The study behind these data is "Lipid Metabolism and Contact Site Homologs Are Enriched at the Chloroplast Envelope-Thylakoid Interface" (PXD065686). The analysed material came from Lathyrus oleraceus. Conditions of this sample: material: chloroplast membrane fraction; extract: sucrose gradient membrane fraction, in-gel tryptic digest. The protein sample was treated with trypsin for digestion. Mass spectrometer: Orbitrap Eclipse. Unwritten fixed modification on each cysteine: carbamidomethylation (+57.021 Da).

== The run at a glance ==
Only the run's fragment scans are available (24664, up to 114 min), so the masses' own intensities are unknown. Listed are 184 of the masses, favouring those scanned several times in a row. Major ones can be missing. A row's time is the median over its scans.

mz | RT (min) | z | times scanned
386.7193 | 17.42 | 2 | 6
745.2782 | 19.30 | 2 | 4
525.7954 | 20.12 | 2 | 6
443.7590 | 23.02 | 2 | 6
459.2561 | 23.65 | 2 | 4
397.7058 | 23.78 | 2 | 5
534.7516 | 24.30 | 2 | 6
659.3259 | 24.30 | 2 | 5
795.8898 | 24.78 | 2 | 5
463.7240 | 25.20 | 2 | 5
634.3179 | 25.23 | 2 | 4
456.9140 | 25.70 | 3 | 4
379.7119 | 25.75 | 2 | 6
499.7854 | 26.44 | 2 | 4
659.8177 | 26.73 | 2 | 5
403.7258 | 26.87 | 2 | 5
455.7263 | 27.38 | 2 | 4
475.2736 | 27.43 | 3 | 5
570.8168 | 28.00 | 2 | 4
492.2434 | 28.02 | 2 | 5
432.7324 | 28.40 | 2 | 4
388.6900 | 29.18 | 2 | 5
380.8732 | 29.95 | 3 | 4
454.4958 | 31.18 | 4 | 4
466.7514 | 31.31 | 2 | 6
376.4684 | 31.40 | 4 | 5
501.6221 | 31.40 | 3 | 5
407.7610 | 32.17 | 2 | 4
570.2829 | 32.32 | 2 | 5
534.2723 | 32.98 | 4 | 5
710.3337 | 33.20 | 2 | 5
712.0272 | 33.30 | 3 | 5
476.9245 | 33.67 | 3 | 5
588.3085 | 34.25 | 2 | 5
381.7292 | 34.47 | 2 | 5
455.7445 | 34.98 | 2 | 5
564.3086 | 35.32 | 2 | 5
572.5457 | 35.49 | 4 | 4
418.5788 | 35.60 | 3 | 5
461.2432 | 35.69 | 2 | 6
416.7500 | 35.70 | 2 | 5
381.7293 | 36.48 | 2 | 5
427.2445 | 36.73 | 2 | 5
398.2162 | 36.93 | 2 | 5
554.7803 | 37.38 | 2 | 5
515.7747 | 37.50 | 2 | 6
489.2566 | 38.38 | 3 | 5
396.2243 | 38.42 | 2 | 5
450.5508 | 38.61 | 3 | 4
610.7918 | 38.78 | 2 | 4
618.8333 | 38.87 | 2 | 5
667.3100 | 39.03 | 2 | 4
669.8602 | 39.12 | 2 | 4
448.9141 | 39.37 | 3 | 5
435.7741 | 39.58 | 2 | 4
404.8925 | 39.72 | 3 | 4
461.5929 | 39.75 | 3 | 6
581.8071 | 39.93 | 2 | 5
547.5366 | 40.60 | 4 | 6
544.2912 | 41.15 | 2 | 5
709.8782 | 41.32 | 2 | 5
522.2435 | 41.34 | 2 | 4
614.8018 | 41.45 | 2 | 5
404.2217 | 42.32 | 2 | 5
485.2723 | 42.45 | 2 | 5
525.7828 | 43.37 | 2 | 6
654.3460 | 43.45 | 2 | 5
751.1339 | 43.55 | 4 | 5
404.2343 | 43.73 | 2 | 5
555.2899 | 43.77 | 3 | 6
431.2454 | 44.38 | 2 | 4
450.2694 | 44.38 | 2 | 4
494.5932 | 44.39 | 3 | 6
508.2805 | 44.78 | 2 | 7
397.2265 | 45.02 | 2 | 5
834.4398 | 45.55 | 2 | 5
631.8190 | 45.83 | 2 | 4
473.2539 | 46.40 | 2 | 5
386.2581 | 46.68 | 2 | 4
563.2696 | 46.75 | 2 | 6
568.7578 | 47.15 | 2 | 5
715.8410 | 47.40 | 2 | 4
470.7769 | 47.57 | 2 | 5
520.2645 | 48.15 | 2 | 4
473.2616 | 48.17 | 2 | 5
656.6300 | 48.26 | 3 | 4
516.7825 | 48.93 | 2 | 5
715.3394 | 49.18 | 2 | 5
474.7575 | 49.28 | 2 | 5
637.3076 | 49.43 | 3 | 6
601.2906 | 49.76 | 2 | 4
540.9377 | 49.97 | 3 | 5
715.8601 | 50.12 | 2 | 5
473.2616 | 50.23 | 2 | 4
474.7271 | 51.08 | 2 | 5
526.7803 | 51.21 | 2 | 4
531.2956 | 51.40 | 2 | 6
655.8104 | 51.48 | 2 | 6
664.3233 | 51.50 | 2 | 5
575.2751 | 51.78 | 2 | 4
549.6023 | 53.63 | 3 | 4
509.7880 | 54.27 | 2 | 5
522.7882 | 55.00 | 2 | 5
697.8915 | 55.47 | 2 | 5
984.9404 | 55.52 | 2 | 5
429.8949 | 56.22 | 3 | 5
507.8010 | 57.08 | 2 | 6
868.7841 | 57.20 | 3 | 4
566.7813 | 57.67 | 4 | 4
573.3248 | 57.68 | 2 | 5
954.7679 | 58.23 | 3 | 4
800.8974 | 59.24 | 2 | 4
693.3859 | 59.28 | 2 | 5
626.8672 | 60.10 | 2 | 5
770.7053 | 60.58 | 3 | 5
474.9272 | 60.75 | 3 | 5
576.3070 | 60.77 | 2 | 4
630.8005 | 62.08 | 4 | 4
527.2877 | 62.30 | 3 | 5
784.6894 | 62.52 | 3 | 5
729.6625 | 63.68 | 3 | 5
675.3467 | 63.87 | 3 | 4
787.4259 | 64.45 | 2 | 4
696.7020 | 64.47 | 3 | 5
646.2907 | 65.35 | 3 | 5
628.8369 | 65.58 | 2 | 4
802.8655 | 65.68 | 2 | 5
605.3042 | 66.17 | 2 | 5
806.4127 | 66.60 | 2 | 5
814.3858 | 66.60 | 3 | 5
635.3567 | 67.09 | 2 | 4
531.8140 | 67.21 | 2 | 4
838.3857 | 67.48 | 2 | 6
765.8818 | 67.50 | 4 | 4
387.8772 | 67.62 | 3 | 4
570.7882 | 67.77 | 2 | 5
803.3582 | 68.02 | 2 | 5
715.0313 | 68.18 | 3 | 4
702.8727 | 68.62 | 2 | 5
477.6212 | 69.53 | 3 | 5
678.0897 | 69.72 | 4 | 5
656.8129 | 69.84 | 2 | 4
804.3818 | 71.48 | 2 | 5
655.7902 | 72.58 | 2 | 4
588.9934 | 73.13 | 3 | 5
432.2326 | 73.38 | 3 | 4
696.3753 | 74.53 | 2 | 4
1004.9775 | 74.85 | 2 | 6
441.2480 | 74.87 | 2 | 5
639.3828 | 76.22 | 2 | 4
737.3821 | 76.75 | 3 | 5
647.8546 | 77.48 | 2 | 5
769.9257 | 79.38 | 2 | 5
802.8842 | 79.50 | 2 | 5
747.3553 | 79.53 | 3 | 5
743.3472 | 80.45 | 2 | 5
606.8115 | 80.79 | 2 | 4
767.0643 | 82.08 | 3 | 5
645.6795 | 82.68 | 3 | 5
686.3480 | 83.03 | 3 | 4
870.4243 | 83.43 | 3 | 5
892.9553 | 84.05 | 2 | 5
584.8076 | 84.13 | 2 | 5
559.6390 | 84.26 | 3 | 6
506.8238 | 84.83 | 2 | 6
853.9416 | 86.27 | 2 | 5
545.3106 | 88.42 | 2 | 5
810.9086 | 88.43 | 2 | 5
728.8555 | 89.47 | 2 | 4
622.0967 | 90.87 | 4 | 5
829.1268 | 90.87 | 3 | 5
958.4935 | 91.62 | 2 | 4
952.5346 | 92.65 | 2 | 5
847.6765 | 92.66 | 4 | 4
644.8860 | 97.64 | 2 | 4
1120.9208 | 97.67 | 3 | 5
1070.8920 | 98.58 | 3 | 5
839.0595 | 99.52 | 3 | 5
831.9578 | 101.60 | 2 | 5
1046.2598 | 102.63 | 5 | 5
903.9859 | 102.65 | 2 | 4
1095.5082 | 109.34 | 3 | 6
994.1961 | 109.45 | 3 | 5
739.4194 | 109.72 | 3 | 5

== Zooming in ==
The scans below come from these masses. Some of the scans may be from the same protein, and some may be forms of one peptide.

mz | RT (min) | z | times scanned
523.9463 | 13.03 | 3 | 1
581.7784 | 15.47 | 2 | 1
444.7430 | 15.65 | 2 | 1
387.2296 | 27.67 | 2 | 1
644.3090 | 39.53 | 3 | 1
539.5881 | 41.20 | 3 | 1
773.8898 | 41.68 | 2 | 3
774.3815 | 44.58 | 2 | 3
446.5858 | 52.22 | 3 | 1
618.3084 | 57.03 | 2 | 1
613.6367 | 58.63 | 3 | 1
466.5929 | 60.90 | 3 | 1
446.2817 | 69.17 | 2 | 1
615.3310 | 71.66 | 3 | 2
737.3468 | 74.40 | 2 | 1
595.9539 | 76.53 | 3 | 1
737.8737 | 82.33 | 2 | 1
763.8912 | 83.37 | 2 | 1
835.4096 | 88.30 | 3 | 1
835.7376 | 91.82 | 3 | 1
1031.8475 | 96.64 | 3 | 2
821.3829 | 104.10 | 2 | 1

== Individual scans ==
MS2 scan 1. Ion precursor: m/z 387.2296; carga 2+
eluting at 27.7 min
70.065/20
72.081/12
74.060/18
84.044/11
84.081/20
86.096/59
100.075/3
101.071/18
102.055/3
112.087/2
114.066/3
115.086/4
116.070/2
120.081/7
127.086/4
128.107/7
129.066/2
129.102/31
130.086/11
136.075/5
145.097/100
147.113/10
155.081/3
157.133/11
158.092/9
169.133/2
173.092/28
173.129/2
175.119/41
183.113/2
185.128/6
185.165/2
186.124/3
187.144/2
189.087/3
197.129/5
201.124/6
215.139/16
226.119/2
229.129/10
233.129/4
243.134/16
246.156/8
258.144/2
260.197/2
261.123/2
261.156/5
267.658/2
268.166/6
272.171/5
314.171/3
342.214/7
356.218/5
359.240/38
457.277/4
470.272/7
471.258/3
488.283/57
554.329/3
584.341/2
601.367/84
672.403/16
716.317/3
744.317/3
Proposed peptides:
#1 TALELAR: 99%
Fragment ions: a1 (74.060), E-H2O immonium (84.044), L/I immonium (86.096), E immonium (102.055), R-NH3 immonium (112.087), a2 (145.097), b2-H2O (155.081), internal AL-CO (157.133), y1-NH3 (158.092), b2 (173.092), y1 (175.119), internal AL (185.128), internal LE-CO (215.139), y2-NH3 (229.129), internal LE (243.134), y2 (246.156), b3-H2O (268.166), internal ALE (314.171), y3-NH3 (342.214), internal LEL (356.218), y3 (359.240), y4-H2O (470.272), y4-NH3 (471.258), y4 (488.283), y5-NH3 (584.341), y5 (601.367), y6 (672.403)

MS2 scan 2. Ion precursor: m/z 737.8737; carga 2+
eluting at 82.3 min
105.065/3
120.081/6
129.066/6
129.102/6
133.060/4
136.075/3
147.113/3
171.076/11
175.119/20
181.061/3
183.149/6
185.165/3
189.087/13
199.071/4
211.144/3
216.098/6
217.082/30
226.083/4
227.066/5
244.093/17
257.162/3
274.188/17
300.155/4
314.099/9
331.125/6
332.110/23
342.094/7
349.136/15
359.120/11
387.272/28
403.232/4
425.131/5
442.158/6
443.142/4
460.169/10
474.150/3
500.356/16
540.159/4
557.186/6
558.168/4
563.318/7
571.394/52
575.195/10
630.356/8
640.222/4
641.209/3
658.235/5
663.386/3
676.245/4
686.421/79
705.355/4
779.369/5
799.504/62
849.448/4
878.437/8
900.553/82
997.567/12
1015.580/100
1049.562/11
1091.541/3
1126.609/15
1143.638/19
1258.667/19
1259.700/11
Proposed peptides:
#1 TDDQDTLDALLVR: 99%
Fragment ions: y1 (175.119), a2 (189.087), b2-H2O (199.071), internal DQ-CO (216.098), b2 (217.082), internal DQ (244.093), y2-NH3 (257.162), y2 (274.188), internal LDA (300.155), b3-H2O (314.099), b3 (332.110), internal DDQ (359.120), y3 (387.272), b4-H2O (442.158), b4-NH3 (443.142), b4 (460.169), internal DDQD (474.150), y4 (500.356), b5-H2O (557.186), b5-NH3 (558.168), y10-H2O++ (563.318), y5 (571.394), b5 (575.195), b6-H2O (658.235), b6 (676.245), y6 (686.421), y7 (799.504), y8 (900.553), y9-H2O (997.567), y9 (1015.580), y10-NH3 (1126.609), y10 (1143.638), y11 (1258.667)

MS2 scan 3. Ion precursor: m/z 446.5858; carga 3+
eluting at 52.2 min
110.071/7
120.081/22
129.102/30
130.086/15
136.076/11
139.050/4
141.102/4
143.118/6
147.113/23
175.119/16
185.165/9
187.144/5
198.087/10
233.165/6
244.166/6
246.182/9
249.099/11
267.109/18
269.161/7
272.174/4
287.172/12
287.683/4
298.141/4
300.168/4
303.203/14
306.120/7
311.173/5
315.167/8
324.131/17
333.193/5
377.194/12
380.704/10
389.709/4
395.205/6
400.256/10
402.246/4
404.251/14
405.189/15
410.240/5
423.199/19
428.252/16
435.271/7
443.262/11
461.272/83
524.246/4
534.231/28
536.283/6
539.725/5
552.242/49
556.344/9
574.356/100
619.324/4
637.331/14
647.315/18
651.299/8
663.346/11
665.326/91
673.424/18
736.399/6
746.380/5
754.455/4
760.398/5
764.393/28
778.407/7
Proposed peptides:
#1 EHGVELVLGTGVK: 99%
Fragment ions: H immonium (110.071), y1-H2O (129.102), y1-NH3 (130.086), y1 (147.113), y2 (246.182), b2-H2O (249.099), b2 (267.109), y6++ (287.683), y3 (303.203), b3-H2O (306.120), internal GTGV (315.167), b3 (324.131), a4 (395.205), y4 (404.251), b4-H2O (405.189), b4 (423.199), y5-H2O (443.262), y5 (461.272), a5 (524.246), b5-H2O (534.231), b5 (552.242), y6-H2O (556.344), y6 (574.356), a6 (637.331), b6-H2O (647.315), b6 (665.326), y7 (673.424), a7 (736.399), b7-H2O (746.380), b7 (764.393)

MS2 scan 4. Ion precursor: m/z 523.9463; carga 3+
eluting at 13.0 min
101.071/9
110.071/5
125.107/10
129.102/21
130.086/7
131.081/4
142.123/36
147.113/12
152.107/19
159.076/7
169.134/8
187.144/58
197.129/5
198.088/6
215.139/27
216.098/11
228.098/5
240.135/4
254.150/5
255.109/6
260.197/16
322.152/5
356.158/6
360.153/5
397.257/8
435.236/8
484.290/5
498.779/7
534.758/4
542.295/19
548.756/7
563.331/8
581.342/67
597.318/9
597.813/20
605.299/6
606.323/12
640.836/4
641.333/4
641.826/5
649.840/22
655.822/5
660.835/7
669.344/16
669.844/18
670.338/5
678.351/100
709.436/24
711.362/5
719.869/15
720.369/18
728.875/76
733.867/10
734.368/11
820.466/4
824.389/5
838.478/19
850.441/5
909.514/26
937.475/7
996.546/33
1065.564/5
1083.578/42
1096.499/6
Proposed peptides:
#1 LTGSQSSAEKPSHLK: 99%
Fragment ions: Q immonium (101.071), H immonium (110.071), y1-H2O (129.102), y1-NH3 (130.086), internal TG-CO (131.081), y1 (147.113), internal TG (159.076), a2 (187.144), b2-H2O (197.129), internal SQ-H2O (198.088), b2 (215.139), internal SQ (216.098), b3-H2O (254.150), y2 (260.197), internal PSH (322.152), internal GSQS (360.153), y3 (397.257), internal PSHL (435.236), y4 (484.290), y9++ (498.779), y10++ (542.295), y5-H2O (563.331), y5 (581.342), y11-H2O++ (597.318), y11-NH3++ (597.813), y11++ (606.323), y12-H2O++ (640.836), y12-NH3++ (641.333), y12++ (649.840), b13++ (655.822), y13-H2O++ (669.344), y13-H2O++ isotope (669.844), y13++ (678.351), y6 (709.436), y14-H2O++ (719.869), y14-H2O++ isotope (720.369), y14++ (728.875), y7-H2O (820.466), y7 (838.478), y8 (909.514), y9 (996.546), y10-H2O (1065.564), y10 (1083.578)

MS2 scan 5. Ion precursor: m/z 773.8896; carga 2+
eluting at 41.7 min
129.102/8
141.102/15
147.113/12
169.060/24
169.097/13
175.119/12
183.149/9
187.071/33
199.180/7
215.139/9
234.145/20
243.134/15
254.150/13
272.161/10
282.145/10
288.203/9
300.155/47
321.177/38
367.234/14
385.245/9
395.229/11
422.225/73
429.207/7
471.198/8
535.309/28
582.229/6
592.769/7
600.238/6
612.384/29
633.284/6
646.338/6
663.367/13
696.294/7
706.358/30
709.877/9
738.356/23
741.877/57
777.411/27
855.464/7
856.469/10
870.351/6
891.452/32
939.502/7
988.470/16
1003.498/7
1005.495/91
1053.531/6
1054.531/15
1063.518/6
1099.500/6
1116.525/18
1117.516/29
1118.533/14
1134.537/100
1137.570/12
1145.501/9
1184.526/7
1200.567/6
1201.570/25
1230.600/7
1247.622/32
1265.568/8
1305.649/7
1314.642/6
Proposed peptides:
#1 EGLLENNNQITSSK: 99%
Fragment ions: y1-H2O (129.102), y1 (147.113), b2-H2O (169.060), b2 (187.071), internal IT (215.139), y2 (234.145), internal LE (243.134), a3 (272.161), b3-H2O (282.145), b3 (300.155), y3 (321.177), b4-H2O (395.229), y4 (422.225), internal NNNQ (471.198), y5 (535.309), y6-NH3 (646.338), y6 (663.367), y7 (777.411), y8 (891.452), y9-NH3 (988.470), y9 (1005.495), y10-H2O (1116.525), y10-NH3 (1117.516), y10 (1134.537), y11-NH3 (1230.600), y11 (1247.622)

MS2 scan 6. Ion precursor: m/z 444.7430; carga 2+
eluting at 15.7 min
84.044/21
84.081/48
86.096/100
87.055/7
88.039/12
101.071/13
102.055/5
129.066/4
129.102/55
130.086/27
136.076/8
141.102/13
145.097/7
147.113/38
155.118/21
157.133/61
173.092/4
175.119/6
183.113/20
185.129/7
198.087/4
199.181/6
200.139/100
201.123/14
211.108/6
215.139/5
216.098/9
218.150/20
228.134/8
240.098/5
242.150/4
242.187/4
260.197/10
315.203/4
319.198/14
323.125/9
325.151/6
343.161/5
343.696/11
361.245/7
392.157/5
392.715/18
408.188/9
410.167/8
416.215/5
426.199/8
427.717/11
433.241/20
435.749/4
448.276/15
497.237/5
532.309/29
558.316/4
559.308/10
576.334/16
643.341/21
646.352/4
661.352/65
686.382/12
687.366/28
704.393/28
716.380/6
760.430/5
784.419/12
Proposed peptides:
#1 NIEVNTAK: 99%
Fragment ions: E-H2O immonium (84.044), K-NH3 immonium (84.081), L/I immonium (86.096), a1 (87.055), E immonium (102.055), y1-H2O (129.102), y1-NH3 (130.086), internal TA-CO (145.097), y1 (147.113), internal TA (173.092), internal NT-H2O (198.087), a2 (200.139), y2-NH3 (201.123), b2-NH3 (211.108), internal NT (216.098), y2 (218.150), b2 (228.134), y3 (319.198), internal EVN-H2O (325.151), internal EVN (343.161), y4-NH3 (416.215), y4 (433.241), y5 (532.309), y6-H2O (643.341), y6 (661.352)

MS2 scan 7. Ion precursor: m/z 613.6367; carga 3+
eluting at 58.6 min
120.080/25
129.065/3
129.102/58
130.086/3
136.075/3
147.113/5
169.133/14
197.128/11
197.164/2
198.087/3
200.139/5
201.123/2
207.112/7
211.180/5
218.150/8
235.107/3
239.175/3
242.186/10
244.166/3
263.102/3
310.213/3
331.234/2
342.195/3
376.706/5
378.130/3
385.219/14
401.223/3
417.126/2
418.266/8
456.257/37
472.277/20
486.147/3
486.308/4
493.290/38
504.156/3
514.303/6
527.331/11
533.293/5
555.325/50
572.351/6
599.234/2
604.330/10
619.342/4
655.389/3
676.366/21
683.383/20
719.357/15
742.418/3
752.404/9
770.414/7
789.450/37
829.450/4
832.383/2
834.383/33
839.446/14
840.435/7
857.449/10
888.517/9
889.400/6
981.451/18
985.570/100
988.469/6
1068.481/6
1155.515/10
Proposed peptides: not identified
Seems to contain ions of: RLNAVQSSFDDADSIAK, 3+, precursor 612.98. Ions: y1 (147.113), y2 (218.150), y3 (331.234), y4 (418.266), y5 (533.293), y6 (604.330), y7 (719.357), y8 (834.383), y9 (981.451), y10 (1068.481), y11 (1155.515)

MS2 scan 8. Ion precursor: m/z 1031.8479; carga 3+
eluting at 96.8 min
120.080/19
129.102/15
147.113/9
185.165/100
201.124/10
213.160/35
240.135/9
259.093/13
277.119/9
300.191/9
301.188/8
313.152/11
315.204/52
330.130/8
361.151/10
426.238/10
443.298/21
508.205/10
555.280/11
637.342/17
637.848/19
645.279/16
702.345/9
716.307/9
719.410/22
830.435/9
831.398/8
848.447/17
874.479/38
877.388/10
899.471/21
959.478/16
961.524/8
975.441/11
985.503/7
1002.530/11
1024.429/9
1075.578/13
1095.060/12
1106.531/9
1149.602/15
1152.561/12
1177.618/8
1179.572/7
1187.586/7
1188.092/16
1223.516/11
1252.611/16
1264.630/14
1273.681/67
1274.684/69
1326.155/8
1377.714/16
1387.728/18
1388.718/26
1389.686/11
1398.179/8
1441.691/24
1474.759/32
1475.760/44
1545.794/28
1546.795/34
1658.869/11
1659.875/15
Proposed peptides: none found

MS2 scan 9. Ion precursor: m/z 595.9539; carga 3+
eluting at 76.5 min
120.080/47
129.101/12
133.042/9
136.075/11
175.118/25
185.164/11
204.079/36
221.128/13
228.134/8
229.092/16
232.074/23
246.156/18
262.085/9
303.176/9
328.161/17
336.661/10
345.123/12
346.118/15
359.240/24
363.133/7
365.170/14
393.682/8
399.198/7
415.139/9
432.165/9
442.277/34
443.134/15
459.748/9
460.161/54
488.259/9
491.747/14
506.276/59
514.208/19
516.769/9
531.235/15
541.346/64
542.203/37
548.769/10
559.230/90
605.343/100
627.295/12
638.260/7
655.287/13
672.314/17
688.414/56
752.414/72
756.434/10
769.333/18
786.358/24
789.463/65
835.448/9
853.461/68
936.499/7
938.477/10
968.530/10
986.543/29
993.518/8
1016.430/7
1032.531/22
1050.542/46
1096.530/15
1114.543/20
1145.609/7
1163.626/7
Proposed peptides:
#1 CANNVLGGM[+15.9949]TFVM[+15.9949]LAR: 99%
Fragment ions: F immonium (120.080), a1 (133.042), y1 (175.118), a2 (204.079), internal LGG (228.134), internal NN (229.092), b2 (232.074), y2 (246.156), internal GGM[+15.9949] (262.085), y5++ (303.176), internal NNV (328.161), b3 (346.118), y3 (359.240), internal GGM[+15.9949]T (363.133), internal ANNV (399.198), a4 (432.165), y4-CH4SO (442.277), b4-NH3 (443.134), b4 (460.161), y8-H2O++ (491.747), y4 (506.276), a5 (531.235), y5-CH4SO (541.346), b5-NH3 (542.203), y10-H2O++ (548.769), b5 (559.230), y5 (605.343), b6-NH3 (655.287), b6 (672.314), y6-CH4SO (688.414), y6 (752.414), b8-NH3 (769.333), b8 (786.358), y7-CH4SO (789.463), y7-H2O (835.448), y7 (853.461), y8-CH4SO (936.499), y9-CH4SO (993.518), b10-H2O (1016.430), y10-CH4SO (1050.542), y10-H2O (1096.530), y10 (1114.543), y11-CH4SO (1163.626)

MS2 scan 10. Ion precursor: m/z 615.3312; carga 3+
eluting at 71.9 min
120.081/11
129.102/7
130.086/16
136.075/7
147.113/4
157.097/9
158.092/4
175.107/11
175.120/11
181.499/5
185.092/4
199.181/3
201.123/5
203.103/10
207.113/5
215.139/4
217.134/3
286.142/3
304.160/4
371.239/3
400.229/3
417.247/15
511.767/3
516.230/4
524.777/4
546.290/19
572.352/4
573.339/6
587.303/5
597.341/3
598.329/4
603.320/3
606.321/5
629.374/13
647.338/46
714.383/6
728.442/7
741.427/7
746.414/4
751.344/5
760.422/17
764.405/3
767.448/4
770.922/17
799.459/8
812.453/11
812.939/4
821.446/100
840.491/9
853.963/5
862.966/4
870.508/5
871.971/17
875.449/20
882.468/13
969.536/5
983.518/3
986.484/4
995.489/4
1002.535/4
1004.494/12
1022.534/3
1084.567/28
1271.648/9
Proposed peptides:
#1 TTTLRPAVEDLTELER: 99%
Fragment ions: y1-NH3 (158.092), a2 (175.107), y1 (175.120), b2-H2O (185.092), b2 (203.103), internal TL (215.139), b3-H2O (286.142), y2 (304.160), internal TLR (371.239), y3 (417.247), y4 (546.290), b5 (573.339), y5 (647.338), b7 (741.427), y6 (760.422), b14++ (770.922), y14-NH3++ (812.939), y14++ (821.446), b8 (840.491), y15-H2O++ (862.966), y15++ (871.971), y7 (875.449), b9 (969.536), y8-H2O (986.484), y8 (1004.494), b10 (1084.567), y11 (1271.648)

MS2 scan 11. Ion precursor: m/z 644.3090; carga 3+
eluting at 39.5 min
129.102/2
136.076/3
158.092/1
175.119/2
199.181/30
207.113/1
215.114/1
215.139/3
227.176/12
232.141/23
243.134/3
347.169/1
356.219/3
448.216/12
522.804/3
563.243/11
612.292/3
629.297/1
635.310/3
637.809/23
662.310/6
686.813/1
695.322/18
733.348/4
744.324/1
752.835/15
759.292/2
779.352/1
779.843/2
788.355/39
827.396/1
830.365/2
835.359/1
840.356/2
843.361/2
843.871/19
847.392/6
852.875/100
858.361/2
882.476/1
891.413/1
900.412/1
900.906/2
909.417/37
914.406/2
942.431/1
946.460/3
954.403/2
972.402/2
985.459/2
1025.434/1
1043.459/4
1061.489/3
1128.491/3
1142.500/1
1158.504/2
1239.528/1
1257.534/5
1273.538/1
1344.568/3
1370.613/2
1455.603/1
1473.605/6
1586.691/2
Proposed peptides:
#1 ILEADDGRDVNAVDTDGR: 99%
Fragment ions: y1-NH3 (158.092), y1 (175.119), a2 (199.181), y2-NH3 (215.114), internal LE-CO (215.139), b2 (227.176), y2 (232.141), internal LE (243.134), y3 (347.169), b3 (356.219), y4 (448.216), y5 (563.243), y12-NH3++ (629.297), b12++ (635.310), y12++ (637.809), y6 (662.310), y13-NH3++ (686.813), y13++ (695.322), y7 (733.348), y14-NH3++ (744.324), y14++ (752.835), y15-H2O++ (779.352), y15-NH3++ (779.843), y15++ (788.355), y8-NH3 (830.365), y16-H2O++ (843.871), y8 (847.392), y16++ (852.875), y17-H2O++ (900.412), y17-NH3++ (900.906), y17++ (909.417), y9 (946.460), b9 (985.459), y10 (1061.489)

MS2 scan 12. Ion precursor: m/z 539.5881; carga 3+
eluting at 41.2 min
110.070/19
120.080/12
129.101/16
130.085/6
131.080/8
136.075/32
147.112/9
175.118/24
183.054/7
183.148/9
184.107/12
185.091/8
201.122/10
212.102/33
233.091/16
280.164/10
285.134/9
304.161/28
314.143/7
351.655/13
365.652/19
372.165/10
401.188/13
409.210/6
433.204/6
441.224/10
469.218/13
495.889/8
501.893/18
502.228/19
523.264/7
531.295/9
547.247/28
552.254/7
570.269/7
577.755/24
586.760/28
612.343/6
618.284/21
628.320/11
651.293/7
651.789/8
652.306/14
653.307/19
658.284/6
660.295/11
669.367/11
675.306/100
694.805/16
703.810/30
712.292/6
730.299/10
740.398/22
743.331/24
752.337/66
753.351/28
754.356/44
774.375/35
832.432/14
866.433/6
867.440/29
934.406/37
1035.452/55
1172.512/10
Proposed peptides:
#1 LPSFHTCVGANEER: 99%
Fragment ions: H immonium (110.070), F immonium (120.080), y1 (175.118), a2 (183.148), internal PS (185.091), b3-H2O (280.164), internal FH (285.134), y2 (304.161), internal SFH (372.165), y3 (433.204), internal PSFH (469.218), y13+++ (501.893), y13+++ isotope (502.228), y4 (547.247), internal PSFHT (570.269), y10-H2O++ (577.755), y10++ (586.760), y5 (618.284), y11-H2O++ (651.293), y11-H2O++ isotope (651.789), y6-NH3 (658.284), y11++ (660.295), y6 (675.306), y12-H2O++ (694.805), y12++ (703.810), internal PSFHTC (730.299), y13-H2O++ (743.331), y13++ (752.337), y7 (774.375), y8 (934.406), y9 (1035.452), y10 (1172.512)

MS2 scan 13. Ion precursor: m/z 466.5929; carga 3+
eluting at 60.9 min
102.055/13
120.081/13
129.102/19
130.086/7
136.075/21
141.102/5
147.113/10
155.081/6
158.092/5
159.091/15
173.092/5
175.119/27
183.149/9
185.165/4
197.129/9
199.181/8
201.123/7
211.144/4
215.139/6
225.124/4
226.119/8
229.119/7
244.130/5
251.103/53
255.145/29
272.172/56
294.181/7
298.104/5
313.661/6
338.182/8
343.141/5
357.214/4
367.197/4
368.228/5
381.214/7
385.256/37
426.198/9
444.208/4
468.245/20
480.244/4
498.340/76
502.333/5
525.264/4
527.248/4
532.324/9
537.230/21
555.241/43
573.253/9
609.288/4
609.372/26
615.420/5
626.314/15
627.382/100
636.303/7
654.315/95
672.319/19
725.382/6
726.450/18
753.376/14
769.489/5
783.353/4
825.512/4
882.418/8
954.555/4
Proposed peptides:
#1 EADKEVVELLPR: 99%
Fragment ions: a1 (102.055), y1-NH3 (158.092), a2 (173.092), y1 (175.119), internal LP-CO (183.149), internal EV-CO (201.123), internal LP (211.144), internal EV (229.119), internal DK (244.130), y2-NH3 (255.145), y2 (272.172), b3-H2O (298.104), internal KEV (357.214), y3-NH3 (368.228), y3 (385.256), b4-H2O (426.198), b4 (444.208), y4 (498.340), b5-H2O (555.241), b5 (573.253), y5-H2O (609.372), y5 (627.382), b6-H2O (654.315), b6 (672.319), y6 (726.450), b7-H2O (753.376), y7 (825.512), b8-H2O (882.418), y8 (954.555)

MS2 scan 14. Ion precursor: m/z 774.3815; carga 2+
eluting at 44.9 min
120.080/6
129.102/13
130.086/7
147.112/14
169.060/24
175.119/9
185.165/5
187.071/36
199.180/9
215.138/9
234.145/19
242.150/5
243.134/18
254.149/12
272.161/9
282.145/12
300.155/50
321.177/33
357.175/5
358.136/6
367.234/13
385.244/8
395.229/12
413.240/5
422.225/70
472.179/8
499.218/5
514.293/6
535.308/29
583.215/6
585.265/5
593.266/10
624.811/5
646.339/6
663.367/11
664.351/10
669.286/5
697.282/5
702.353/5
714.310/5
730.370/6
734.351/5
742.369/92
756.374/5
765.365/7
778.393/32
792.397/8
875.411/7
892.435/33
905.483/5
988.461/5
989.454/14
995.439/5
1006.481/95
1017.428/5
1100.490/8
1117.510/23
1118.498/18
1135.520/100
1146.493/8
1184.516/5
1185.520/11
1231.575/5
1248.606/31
Relative to scan 5, this peptide measures about 0.98 Da heavier. Shared peaks include scan 5's b2, b3, y1, y2, y3, y4, y5 and y6. Moved by the same mass: that scan's y7 to 778.393, y8 to 892.435, y9 to 1006.481, y10 to 1135.520, y11 to 1248.606.
Proposed peptides:
#1 EGLLENNN[+0.9840]QITSSK: 70%
#2 EGLLENNNQ[+0.9840]ITSSK: 25%
Fragment ions for the leading candidate: y1-H2O (129.102), y1-NH3 (130.086), y1 (147.112), b2-H2O (169.060), b2 (187.071), internal IT (215.138), y2 (234.145), internal QI (242.150), internal LE (243.134), a3 (272.161), b3-H2O (282.145), b3 (300.155), y3 (321.177), internal LEN (357.175), internal ENN (358.136), a4 (385.244), b4-H2O (395.229), b4 (413.240), y4 (422.225), internal NNN[+0.9840]Q (472.179), y5 (535.308), y11++ (624.811), y6-NH3 (646.339), y6 (663.367), y7 (778.393), y8-NH3 (875.411), y8 (892.435), y9-H2O (988.461), y9-NH3 (989.454), b9-H2O (995.439), y9 (1006.481), y10-H2O (1117.510), y10-NH3 (1118.498), y10 (1135.520), y11-NH3 (1231.575), y11 (1248.606)

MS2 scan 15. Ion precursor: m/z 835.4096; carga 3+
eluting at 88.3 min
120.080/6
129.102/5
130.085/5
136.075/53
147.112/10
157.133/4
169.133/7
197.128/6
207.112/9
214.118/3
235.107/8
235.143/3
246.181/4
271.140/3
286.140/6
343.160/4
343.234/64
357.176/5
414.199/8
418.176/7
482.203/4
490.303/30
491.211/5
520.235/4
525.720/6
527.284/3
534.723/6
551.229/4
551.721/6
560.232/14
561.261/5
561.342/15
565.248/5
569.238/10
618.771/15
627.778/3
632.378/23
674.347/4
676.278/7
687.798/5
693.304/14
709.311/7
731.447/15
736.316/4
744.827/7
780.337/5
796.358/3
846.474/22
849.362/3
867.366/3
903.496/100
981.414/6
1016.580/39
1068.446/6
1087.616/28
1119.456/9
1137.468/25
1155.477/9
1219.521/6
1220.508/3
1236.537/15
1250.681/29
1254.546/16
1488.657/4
Proposed peptides:
#1 VNGM[+15.9949]FQSSNSSVYAIGDVAAFPVK: 99%
Fragment ions: F immonium (120.080), y1-H2O (129.102), y1-NH3 (130.085), Y immonium (136.075), y1 (147.112), internal PV-CO (169.133), internal PV (197.128), internal YA-CO (207.112), b2 (214.118), internal YA (235.107), y2 (246.181), b3 (271.140), internal IGD (286.140), internal GDVA (343.160), y3 (343.234), internal AIGD (357.176), b4 (418.176), y4 (490.303), y5 (561.342), b5 (565.248), y6 (632.378), b6-NH3 (676.278), b6 (693.304), y7 (731.447), b7 (780.337), y8 (846.474), b8-H2O (849.362), b8 (867.366), y9 (903.496), b9 (981.414), y10 (1016.580), b10 (1068.446), y11 (1087.616), b11-H2O (1137.468), b11 (1155.477), b12-H2O (1236.537), y12 (1250.681), b12 (1254.546), b14 (1488.657)

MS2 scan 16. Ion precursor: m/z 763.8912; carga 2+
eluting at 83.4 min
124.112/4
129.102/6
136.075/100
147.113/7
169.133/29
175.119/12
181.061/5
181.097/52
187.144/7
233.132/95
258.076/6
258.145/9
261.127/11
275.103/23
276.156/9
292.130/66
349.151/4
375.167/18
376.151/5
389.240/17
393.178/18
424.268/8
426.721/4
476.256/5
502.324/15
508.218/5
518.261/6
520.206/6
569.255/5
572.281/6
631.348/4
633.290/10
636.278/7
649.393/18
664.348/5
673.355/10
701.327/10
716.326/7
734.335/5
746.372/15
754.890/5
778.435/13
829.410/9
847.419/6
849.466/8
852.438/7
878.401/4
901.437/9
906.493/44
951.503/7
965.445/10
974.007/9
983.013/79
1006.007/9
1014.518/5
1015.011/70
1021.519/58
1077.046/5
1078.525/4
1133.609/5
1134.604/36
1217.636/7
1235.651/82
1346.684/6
Proposed peptides:
#1 YQTLN[+0.9840]GAEFLLEK: 99%
Fragment ions: y1-H2O (129.102), Y immonium (136.075), y1 (147.113), y2-H2O (258.145), b2-NH3 (275.103), y2 (276.156), b2 (292.130), b3-H2O (375.167), b3-NH3 (376.151), y3 (389.240), b3 (393.178), y4 (502.324), y5 (649.393), y12-H2O++ (673.355), parent-H2O++ (754.890), y6 (778.435), y7 (849.466), y8 (906.493), y9 (1021.519), y10 (1134.604), y11-H2O (1217.636), y11 (1235.651), y12-NH3 (1346.684)

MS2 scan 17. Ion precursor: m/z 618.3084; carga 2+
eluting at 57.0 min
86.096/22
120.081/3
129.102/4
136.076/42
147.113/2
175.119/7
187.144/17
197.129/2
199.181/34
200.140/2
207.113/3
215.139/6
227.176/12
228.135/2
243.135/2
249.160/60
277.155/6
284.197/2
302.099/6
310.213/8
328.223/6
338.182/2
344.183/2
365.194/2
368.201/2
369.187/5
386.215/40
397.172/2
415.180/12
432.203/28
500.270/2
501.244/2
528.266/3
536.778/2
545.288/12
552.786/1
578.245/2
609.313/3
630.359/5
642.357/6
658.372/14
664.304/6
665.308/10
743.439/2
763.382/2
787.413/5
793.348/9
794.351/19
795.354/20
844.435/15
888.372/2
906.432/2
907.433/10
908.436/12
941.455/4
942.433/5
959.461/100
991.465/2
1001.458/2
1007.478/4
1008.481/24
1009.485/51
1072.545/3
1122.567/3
Proposed peptides: none found
Seems to contain ions of: IITIEYDPNR, 2+, precursor 617.33. Ions: y1 (175.119), b2 (227.176), b3 (328.223), y3 (386.215), y4 (501.244), y5 (664.304), y6 (793.348), y7 (906.432), y8 (1007.478)

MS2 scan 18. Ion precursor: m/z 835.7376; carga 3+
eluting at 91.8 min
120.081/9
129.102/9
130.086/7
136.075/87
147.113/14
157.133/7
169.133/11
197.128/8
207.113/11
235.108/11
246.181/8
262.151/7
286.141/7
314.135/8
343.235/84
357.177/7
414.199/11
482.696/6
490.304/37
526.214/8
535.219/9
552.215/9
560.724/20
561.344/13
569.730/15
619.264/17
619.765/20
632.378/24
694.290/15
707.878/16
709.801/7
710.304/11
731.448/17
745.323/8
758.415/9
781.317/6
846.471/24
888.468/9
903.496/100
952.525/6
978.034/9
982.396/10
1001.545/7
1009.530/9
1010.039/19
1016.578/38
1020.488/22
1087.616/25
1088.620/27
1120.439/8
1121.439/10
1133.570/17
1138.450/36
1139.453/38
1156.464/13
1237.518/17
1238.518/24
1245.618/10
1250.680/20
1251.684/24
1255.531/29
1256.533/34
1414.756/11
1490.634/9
Compared with scan 15, this peptide measures about 0.98 Da heavier. Recurring here: scan 15's y5, y6, y7, y8, y9, y10, y11 and y12. Shifted by that mass: scan 15's b6 to 694.290, b7 to 781.317, b9 to 982.396, b11 to 1156.464, b12 to 1255.531.
Proposed peptides:
#1 VN[+0.9840]GM[+15.9949]FQSSNSSVYAIGDVAAFPVK: 90%
#2 VNGM[+15.9949]FQ[+0.9840]SSNSSVYAIGDVAAFPVK: 5%
Fragment ions for the leading candidate: F immonium (120.081), y1-H2O (129.102), y1-NH3 (130.086), Y immonium (136.075), y1 (147.113), internal PV-CO (169.133), internal PV (197.128), internal YA-CO (207.113), internal YA (235.108), y2 (246.181), internal IGD (286.141), y3 (343.235), internal AIGD (357.177), y4 (490.304), y5 (561.344), y6 (632.378), b6 (694.290), y7 (731.448), b7 (781.317), y8 (846.471), y9 (903.496), b9 (982.396), y10 (1016.578), y11 (1087.616), y11 isotope (1088.620), b11-H2O (1138.450), b11-H2O isotope (1139.453), b11 (1156.464), b12-H2O (1237.518), b12-H2O isotope (1238.518), y12 (1250.680), y12 isotope (1251.684), b12 (1255.531), b12 isotope (1256.533)

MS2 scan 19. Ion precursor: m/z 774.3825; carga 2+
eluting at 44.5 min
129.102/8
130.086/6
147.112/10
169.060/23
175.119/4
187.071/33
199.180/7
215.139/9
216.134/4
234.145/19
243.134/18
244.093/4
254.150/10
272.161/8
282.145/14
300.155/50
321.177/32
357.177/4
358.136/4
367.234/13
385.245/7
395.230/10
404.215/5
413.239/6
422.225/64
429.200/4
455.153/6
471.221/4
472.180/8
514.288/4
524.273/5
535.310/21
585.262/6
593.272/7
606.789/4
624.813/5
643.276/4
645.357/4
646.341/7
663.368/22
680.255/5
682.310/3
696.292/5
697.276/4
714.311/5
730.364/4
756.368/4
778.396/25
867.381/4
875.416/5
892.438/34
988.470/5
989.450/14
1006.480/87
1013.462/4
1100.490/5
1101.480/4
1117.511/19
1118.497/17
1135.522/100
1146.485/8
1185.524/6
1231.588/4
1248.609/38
Against scan 5, this peptide measures about 0.99 Da heavier. The peaks in common include that scan's b2, b3, y1, y2, y3, y4, y5 and y6. Moved by the same mass: that scan's y7 to 778.396, y8 to 892.438, y9 to 1006.480, y10 to 1135.522, y11 to 1248.609.
Proposed peptides:
#1 EGLLENNN[+0.9840]QITSSK: 99%
Fragment ions: y1-H2O (129.102), y1-NH3 (130.086), y1 (147.112), b2-H2O (169.060), b2 (187.071), internal IT (215.139), y2-H2O (216.134), y2 (234.145), internal LE (243.134), internal EN (244.093), a3 (272.161), b3-H2O (282.145), b3 (300.155), y3 (321.177), internal LEN (357.177), internal ENN (358.136), a4 (385.245), b4-H2O (395.230), y4-H2O (404.215), b4 (413.239), y4 (422.225), internal LENN (471.221), internal NNN[+0.9840]Q (472.180), b5-H2O (524.273), y5 (535.310), y11++ (624.813), y6-H2O (645.357), y6-NH3 (646.341), y6 (663.368), y7 (778.396), b8-H2O (867.381), y8-NH3 (875.416), y8 (892.438), y9-H2O (988.470), y9-NH3 (989.450), y9 (1006.480), b9 (1013.462), y10-H2O (1117.511), y10-NH3 (1118.497), y10 (1135.522), y11-NH3 (1231.588), y11 (1248.609)

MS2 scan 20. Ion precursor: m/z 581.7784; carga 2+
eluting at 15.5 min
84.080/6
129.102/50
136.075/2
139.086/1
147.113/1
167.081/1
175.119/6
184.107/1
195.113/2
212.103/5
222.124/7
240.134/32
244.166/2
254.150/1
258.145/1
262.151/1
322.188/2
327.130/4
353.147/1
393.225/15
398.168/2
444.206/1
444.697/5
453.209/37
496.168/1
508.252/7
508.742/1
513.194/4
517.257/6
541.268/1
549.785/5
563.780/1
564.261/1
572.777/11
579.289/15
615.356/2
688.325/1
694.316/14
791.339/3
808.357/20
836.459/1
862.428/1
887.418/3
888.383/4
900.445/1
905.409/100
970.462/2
Proposed peptides:
#1 EKPNDADAFR: 99%
Fragment ions: K-NH3 immonium (84.080), y1 (175.119), internal PN-CO (184.107), internal PN (212.103), b2-H2O (240.134), b2 (258.145), y2 (322.188), internal PND (327.130), y3 (393.225), internal PNDA (398.168), y8-H2O++ (444.206), y8-NH3++ (444.697), y8++ (453.209), y4 (508.252), y9-NH3++ (508.742), internal PNDAD (513.194), y9++ (517.257), parent-H2O++ (572.777), y5 (579.289), y6 (694.316), y7-NH3 (791.339), y7 (808.357), y8-NH3 (888.383), y8 (905.409)

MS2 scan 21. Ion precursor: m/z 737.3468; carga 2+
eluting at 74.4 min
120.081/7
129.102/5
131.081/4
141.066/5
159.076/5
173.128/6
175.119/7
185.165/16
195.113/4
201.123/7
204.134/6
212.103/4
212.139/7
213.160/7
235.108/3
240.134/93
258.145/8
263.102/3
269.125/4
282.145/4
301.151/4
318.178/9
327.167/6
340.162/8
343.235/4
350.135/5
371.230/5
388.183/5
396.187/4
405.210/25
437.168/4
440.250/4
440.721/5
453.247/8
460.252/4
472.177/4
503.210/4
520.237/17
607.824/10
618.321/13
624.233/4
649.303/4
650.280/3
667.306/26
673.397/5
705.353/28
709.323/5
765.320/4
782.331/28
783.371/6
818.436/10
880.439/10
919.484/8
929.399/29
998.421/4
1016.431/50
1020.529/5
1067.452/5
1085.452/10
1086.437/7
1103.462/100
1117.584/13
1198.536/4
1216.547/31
Proposed peptides:
#1 GTVLSSFDFDSNGK: 99%
Fragment ions: F immonium (120.081), y1-H2O (129.102), a2 (131.081), b2-H2O (141.066), b2 (159.076), internal TV-CO (173.128), internal TV (201.123), y2 (204.134), internal SF (235.108), b3-H2O (240.134), b3 (258.145), internal FD (263.102), y3-NH3 (301.151), y3 (318.178), a4 (343.235), internal SFD (350.135), b4 (371.230), y4-NH3 (388.183), y4 (405.210), internal SSFD (437.168), b5-H2O (440.250), y5-NH3 (503.210), y5 (520.237), y6-NH3 (650.280), y6 (667.306), y7 (782.331), y8 (929.399), y9-H2O (998.421), y9 (1016.431), y10-H2O (1085.452), y10-NH3 (1086.437), y10 (1103.462), y11-H2O (1198.536), y11 (1216.547)
Apparently also in the isolation window: VLPNGAISADGPPTTLSGTGIDR, 3+, precursor 737.05. Ions: y1 (175.119), b2 (213.160), y4 (460.252), y6 (618.321), y7 (705.353), y8 (818.436), y9 (919.484), y10 (1020.529), y11 (1117.584)

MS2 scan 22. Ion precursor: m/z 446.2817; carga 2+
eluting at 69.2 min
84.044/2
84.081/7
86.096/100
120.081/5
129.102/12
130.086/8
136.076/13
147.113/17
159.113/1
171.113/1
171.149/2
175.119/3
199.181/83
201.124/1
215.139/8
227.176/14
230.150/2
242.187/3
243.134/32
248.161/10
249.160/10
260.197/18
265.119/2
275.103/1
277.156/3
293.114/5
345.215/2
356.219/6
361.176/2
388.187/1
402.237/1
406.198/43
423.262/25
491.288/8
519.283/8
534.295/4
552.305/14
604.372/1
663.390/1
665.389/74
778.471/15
Proposed peptides:
#1 LILEYIK: 99%
Fragment ions: E-H2O immonium (84.044), K-NH3 immonium (84.081), L/I immonium (86.096), y1-H2O (129.102), y1-NH3 (130.086), Y immonium (136.076), y1 (147.113), a2 (199.181), internal LE-CO (215.139), b2 (227.176), y2-H2O (242.187), internal LE (243.134), internal YI-CO (249.160), y2 (260.197), internal EY-CO (265.119), internal EY-H2O (275.103), internal YI (277.156), internal EY (293.114), internal ILE (356.219), internal LEY-H2O (388.187), internal LEY (406.198), y3 (423.262), internal ILEY (519.283), y4-H2O (534.295), y4 (552.305), y5 (665.389), y6 (778.471)

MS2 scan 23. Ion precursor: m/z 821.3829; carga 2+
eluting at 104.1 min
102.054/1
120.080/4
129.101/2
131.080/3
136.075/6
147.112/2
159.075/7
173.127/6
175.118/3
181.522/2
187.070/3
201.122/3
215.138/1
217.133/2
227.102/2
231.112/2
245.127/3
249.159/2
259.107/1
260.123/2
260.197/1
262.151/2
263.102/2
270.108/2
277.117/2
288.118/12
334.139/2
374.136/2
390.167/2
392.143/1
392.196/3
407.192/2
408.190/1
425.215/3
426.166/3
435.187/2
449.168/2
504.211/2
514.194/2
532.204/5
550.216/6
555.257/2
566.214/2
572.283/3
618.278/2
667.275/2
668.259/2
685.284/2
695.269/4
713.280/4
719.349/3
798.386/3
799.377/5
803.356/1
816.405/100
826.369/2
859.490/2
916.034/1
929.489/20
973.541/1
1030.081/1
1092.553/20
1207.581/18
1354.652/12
Proposed peptides:
#1 TGEFDYIPFFYSR: 99%
Fragment ions: E immonium (102.054), F immonium (120.080), a2 (131.080), Y immonium (136.075), b2 (159.075), y1 (175.118), internal GE (187.070), y2-NH3 (245.127), internal EF-H2O (259.107), a3 (260.123), y2 (262.151), internal FD (263.102), b3-H2O (270.108), internal EF (277.117), b3 (288.118), internal GEF (334.139), internal EFD-H2O (374.136), internal EFD (392.143), internal PFF (392.196), a4 (407.192), y3-NH3 (408.190), y3 (425.215), internal FDY (426.166), b4 (435.187), internal GEFD (449.168), b5-H2O (532.204), b5 (550.216), y4-NH3 (555.257), y4 (572.283), a6 (685.284), b6-H2O (695.269), b6 (713.280), y5 (719.349), y6-H2O (798.386), y6-NH3 (799.377), y6 (816.405), b7 (826.369), y7 (929.489), y8 (1092.553), y9 (1207.581), y10 (1354.652)

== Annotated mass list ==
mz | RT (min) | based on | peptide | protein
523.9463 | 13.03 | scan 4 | LTGSQSSAEKPSHLK | Protein RETICULATA-RELATED 3 (A0A9D4XWY1)
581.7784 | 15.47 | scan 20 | EKPNDADAFR | Uncharacterized protein (A0A9D5A003)
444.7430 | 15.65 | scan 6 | NIEVNTAK | Uncharacterized protein (A0A9D4VZG8)
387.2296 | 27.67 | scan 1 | TALELAR | Chromo domain-containing protein (A0A9D4ZWE5)
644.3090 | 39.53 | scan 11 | ILEADDGRDVNAVDTDGR | Chromo domain-containing protein (A0A9D4ZWE5)
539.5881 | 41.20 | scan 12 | LPSFHTCVGANEER | monodehydroascorbate reductase (NADH) (A0A9D5B5F5)
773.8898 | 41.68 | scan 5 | EGLLENNNQITSSK | Protein RETICULATA-RELATED 3 (A0A9D4XWY1)
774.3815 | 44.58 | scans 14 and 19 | EGLLENNN[+0.9840]QITSSK | Protein RETICULATA-RELATED 3 (A0A9D4XWY1)
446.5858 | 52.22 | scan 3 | EHGVELVLGTGVK | monodehydroascorbate reductase (NADH) (A0A9D5B5F5)
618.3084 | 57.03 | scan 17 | unassigned | -
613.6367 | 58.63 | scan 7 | unassigned | -
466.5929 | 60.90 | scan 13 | EADKEVVELLPR | Uncharacterized protein (A0A9D4VZG8)
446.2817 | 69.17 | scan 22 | LILEYIK | Uncharacterized protein (A0A9D4VZG8)
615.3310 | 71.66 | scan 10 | TTTLRPAVEDLTELER | monodehydroascorbate reductase (NADH) (A0A9D5B5F5)
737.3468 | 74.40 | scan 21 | GTVLSSFDFDSNGK | monodehydroascorbate reductase (NADH) (A0A9D5B5F5)
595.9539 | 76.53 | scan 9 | CANNVLGGM[+15.9949]TFVM[+15.9949]LAR | Protein RETICULATA-RELATED 3 (A0A9D4XWY1)
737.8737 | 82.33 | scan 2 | TDDQDTLDALLVR | Uncharacterized protein (A0A9D4VZG8)
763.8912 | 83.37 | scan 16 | YQTLN[+0.9840]GAEFLLEK | Protein RETICULATA-RELATED 3 (A0A9D4XWY1)
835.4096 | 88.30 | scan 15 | VNGM[+15.9949]FQSSNSSVYAIGDVAAFPVK | monodehydroascorbate reductase (NADH) (A0A9D5B5F5)
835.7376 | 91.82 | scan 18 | VN[+0.9840]GM[+15.9949]FQSSNSSVYAIGDVAAFPVK (site uncertain) | monodehydroascorbate reductase (NADH) (A0A9D5B5F5)
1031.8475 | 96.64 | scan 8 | unassigned | -
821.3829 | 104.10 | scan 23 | TGEFDYIPFFYSR | monodehydroascorbate reductase (NADH) (A0A9D5B5F5)

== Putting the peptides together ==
- Scans 1 and 11: 2 peptides of Chromo domain-containing protein (KIW84_074082, A0A9D4ZWE5). These scans cover residues 132-149 and 217-223 of its 382 residues.
- Scans 2, 6, 13 and 22: 4 peptides of Uncharacterized protein (KIW84_076883, A0A9D4VZG8). These scans cover residues 84-96, 143-154, 385-392 and 401-407 of its 546 residues.
- Scans 3, 10, 12, 15, 18, 21 and 23: 6 peptides of monodehydroascorbate reductase (NADH) (KIW84_035069, A0A9D5B5F5). These scans cover residues 62-75, 83-95, 224-237, 280-303, 334-346 and 404-419 of its 483 residues.
- Scans 4, 5, 9, 14, 16 and 19: 4 peptides of Protein RETICULATA-RELATED 3 (KIW84_033874, A0A9D4XWY1). These scans cover residues 259-271, 287-317 and 329-342 of its 342 residues.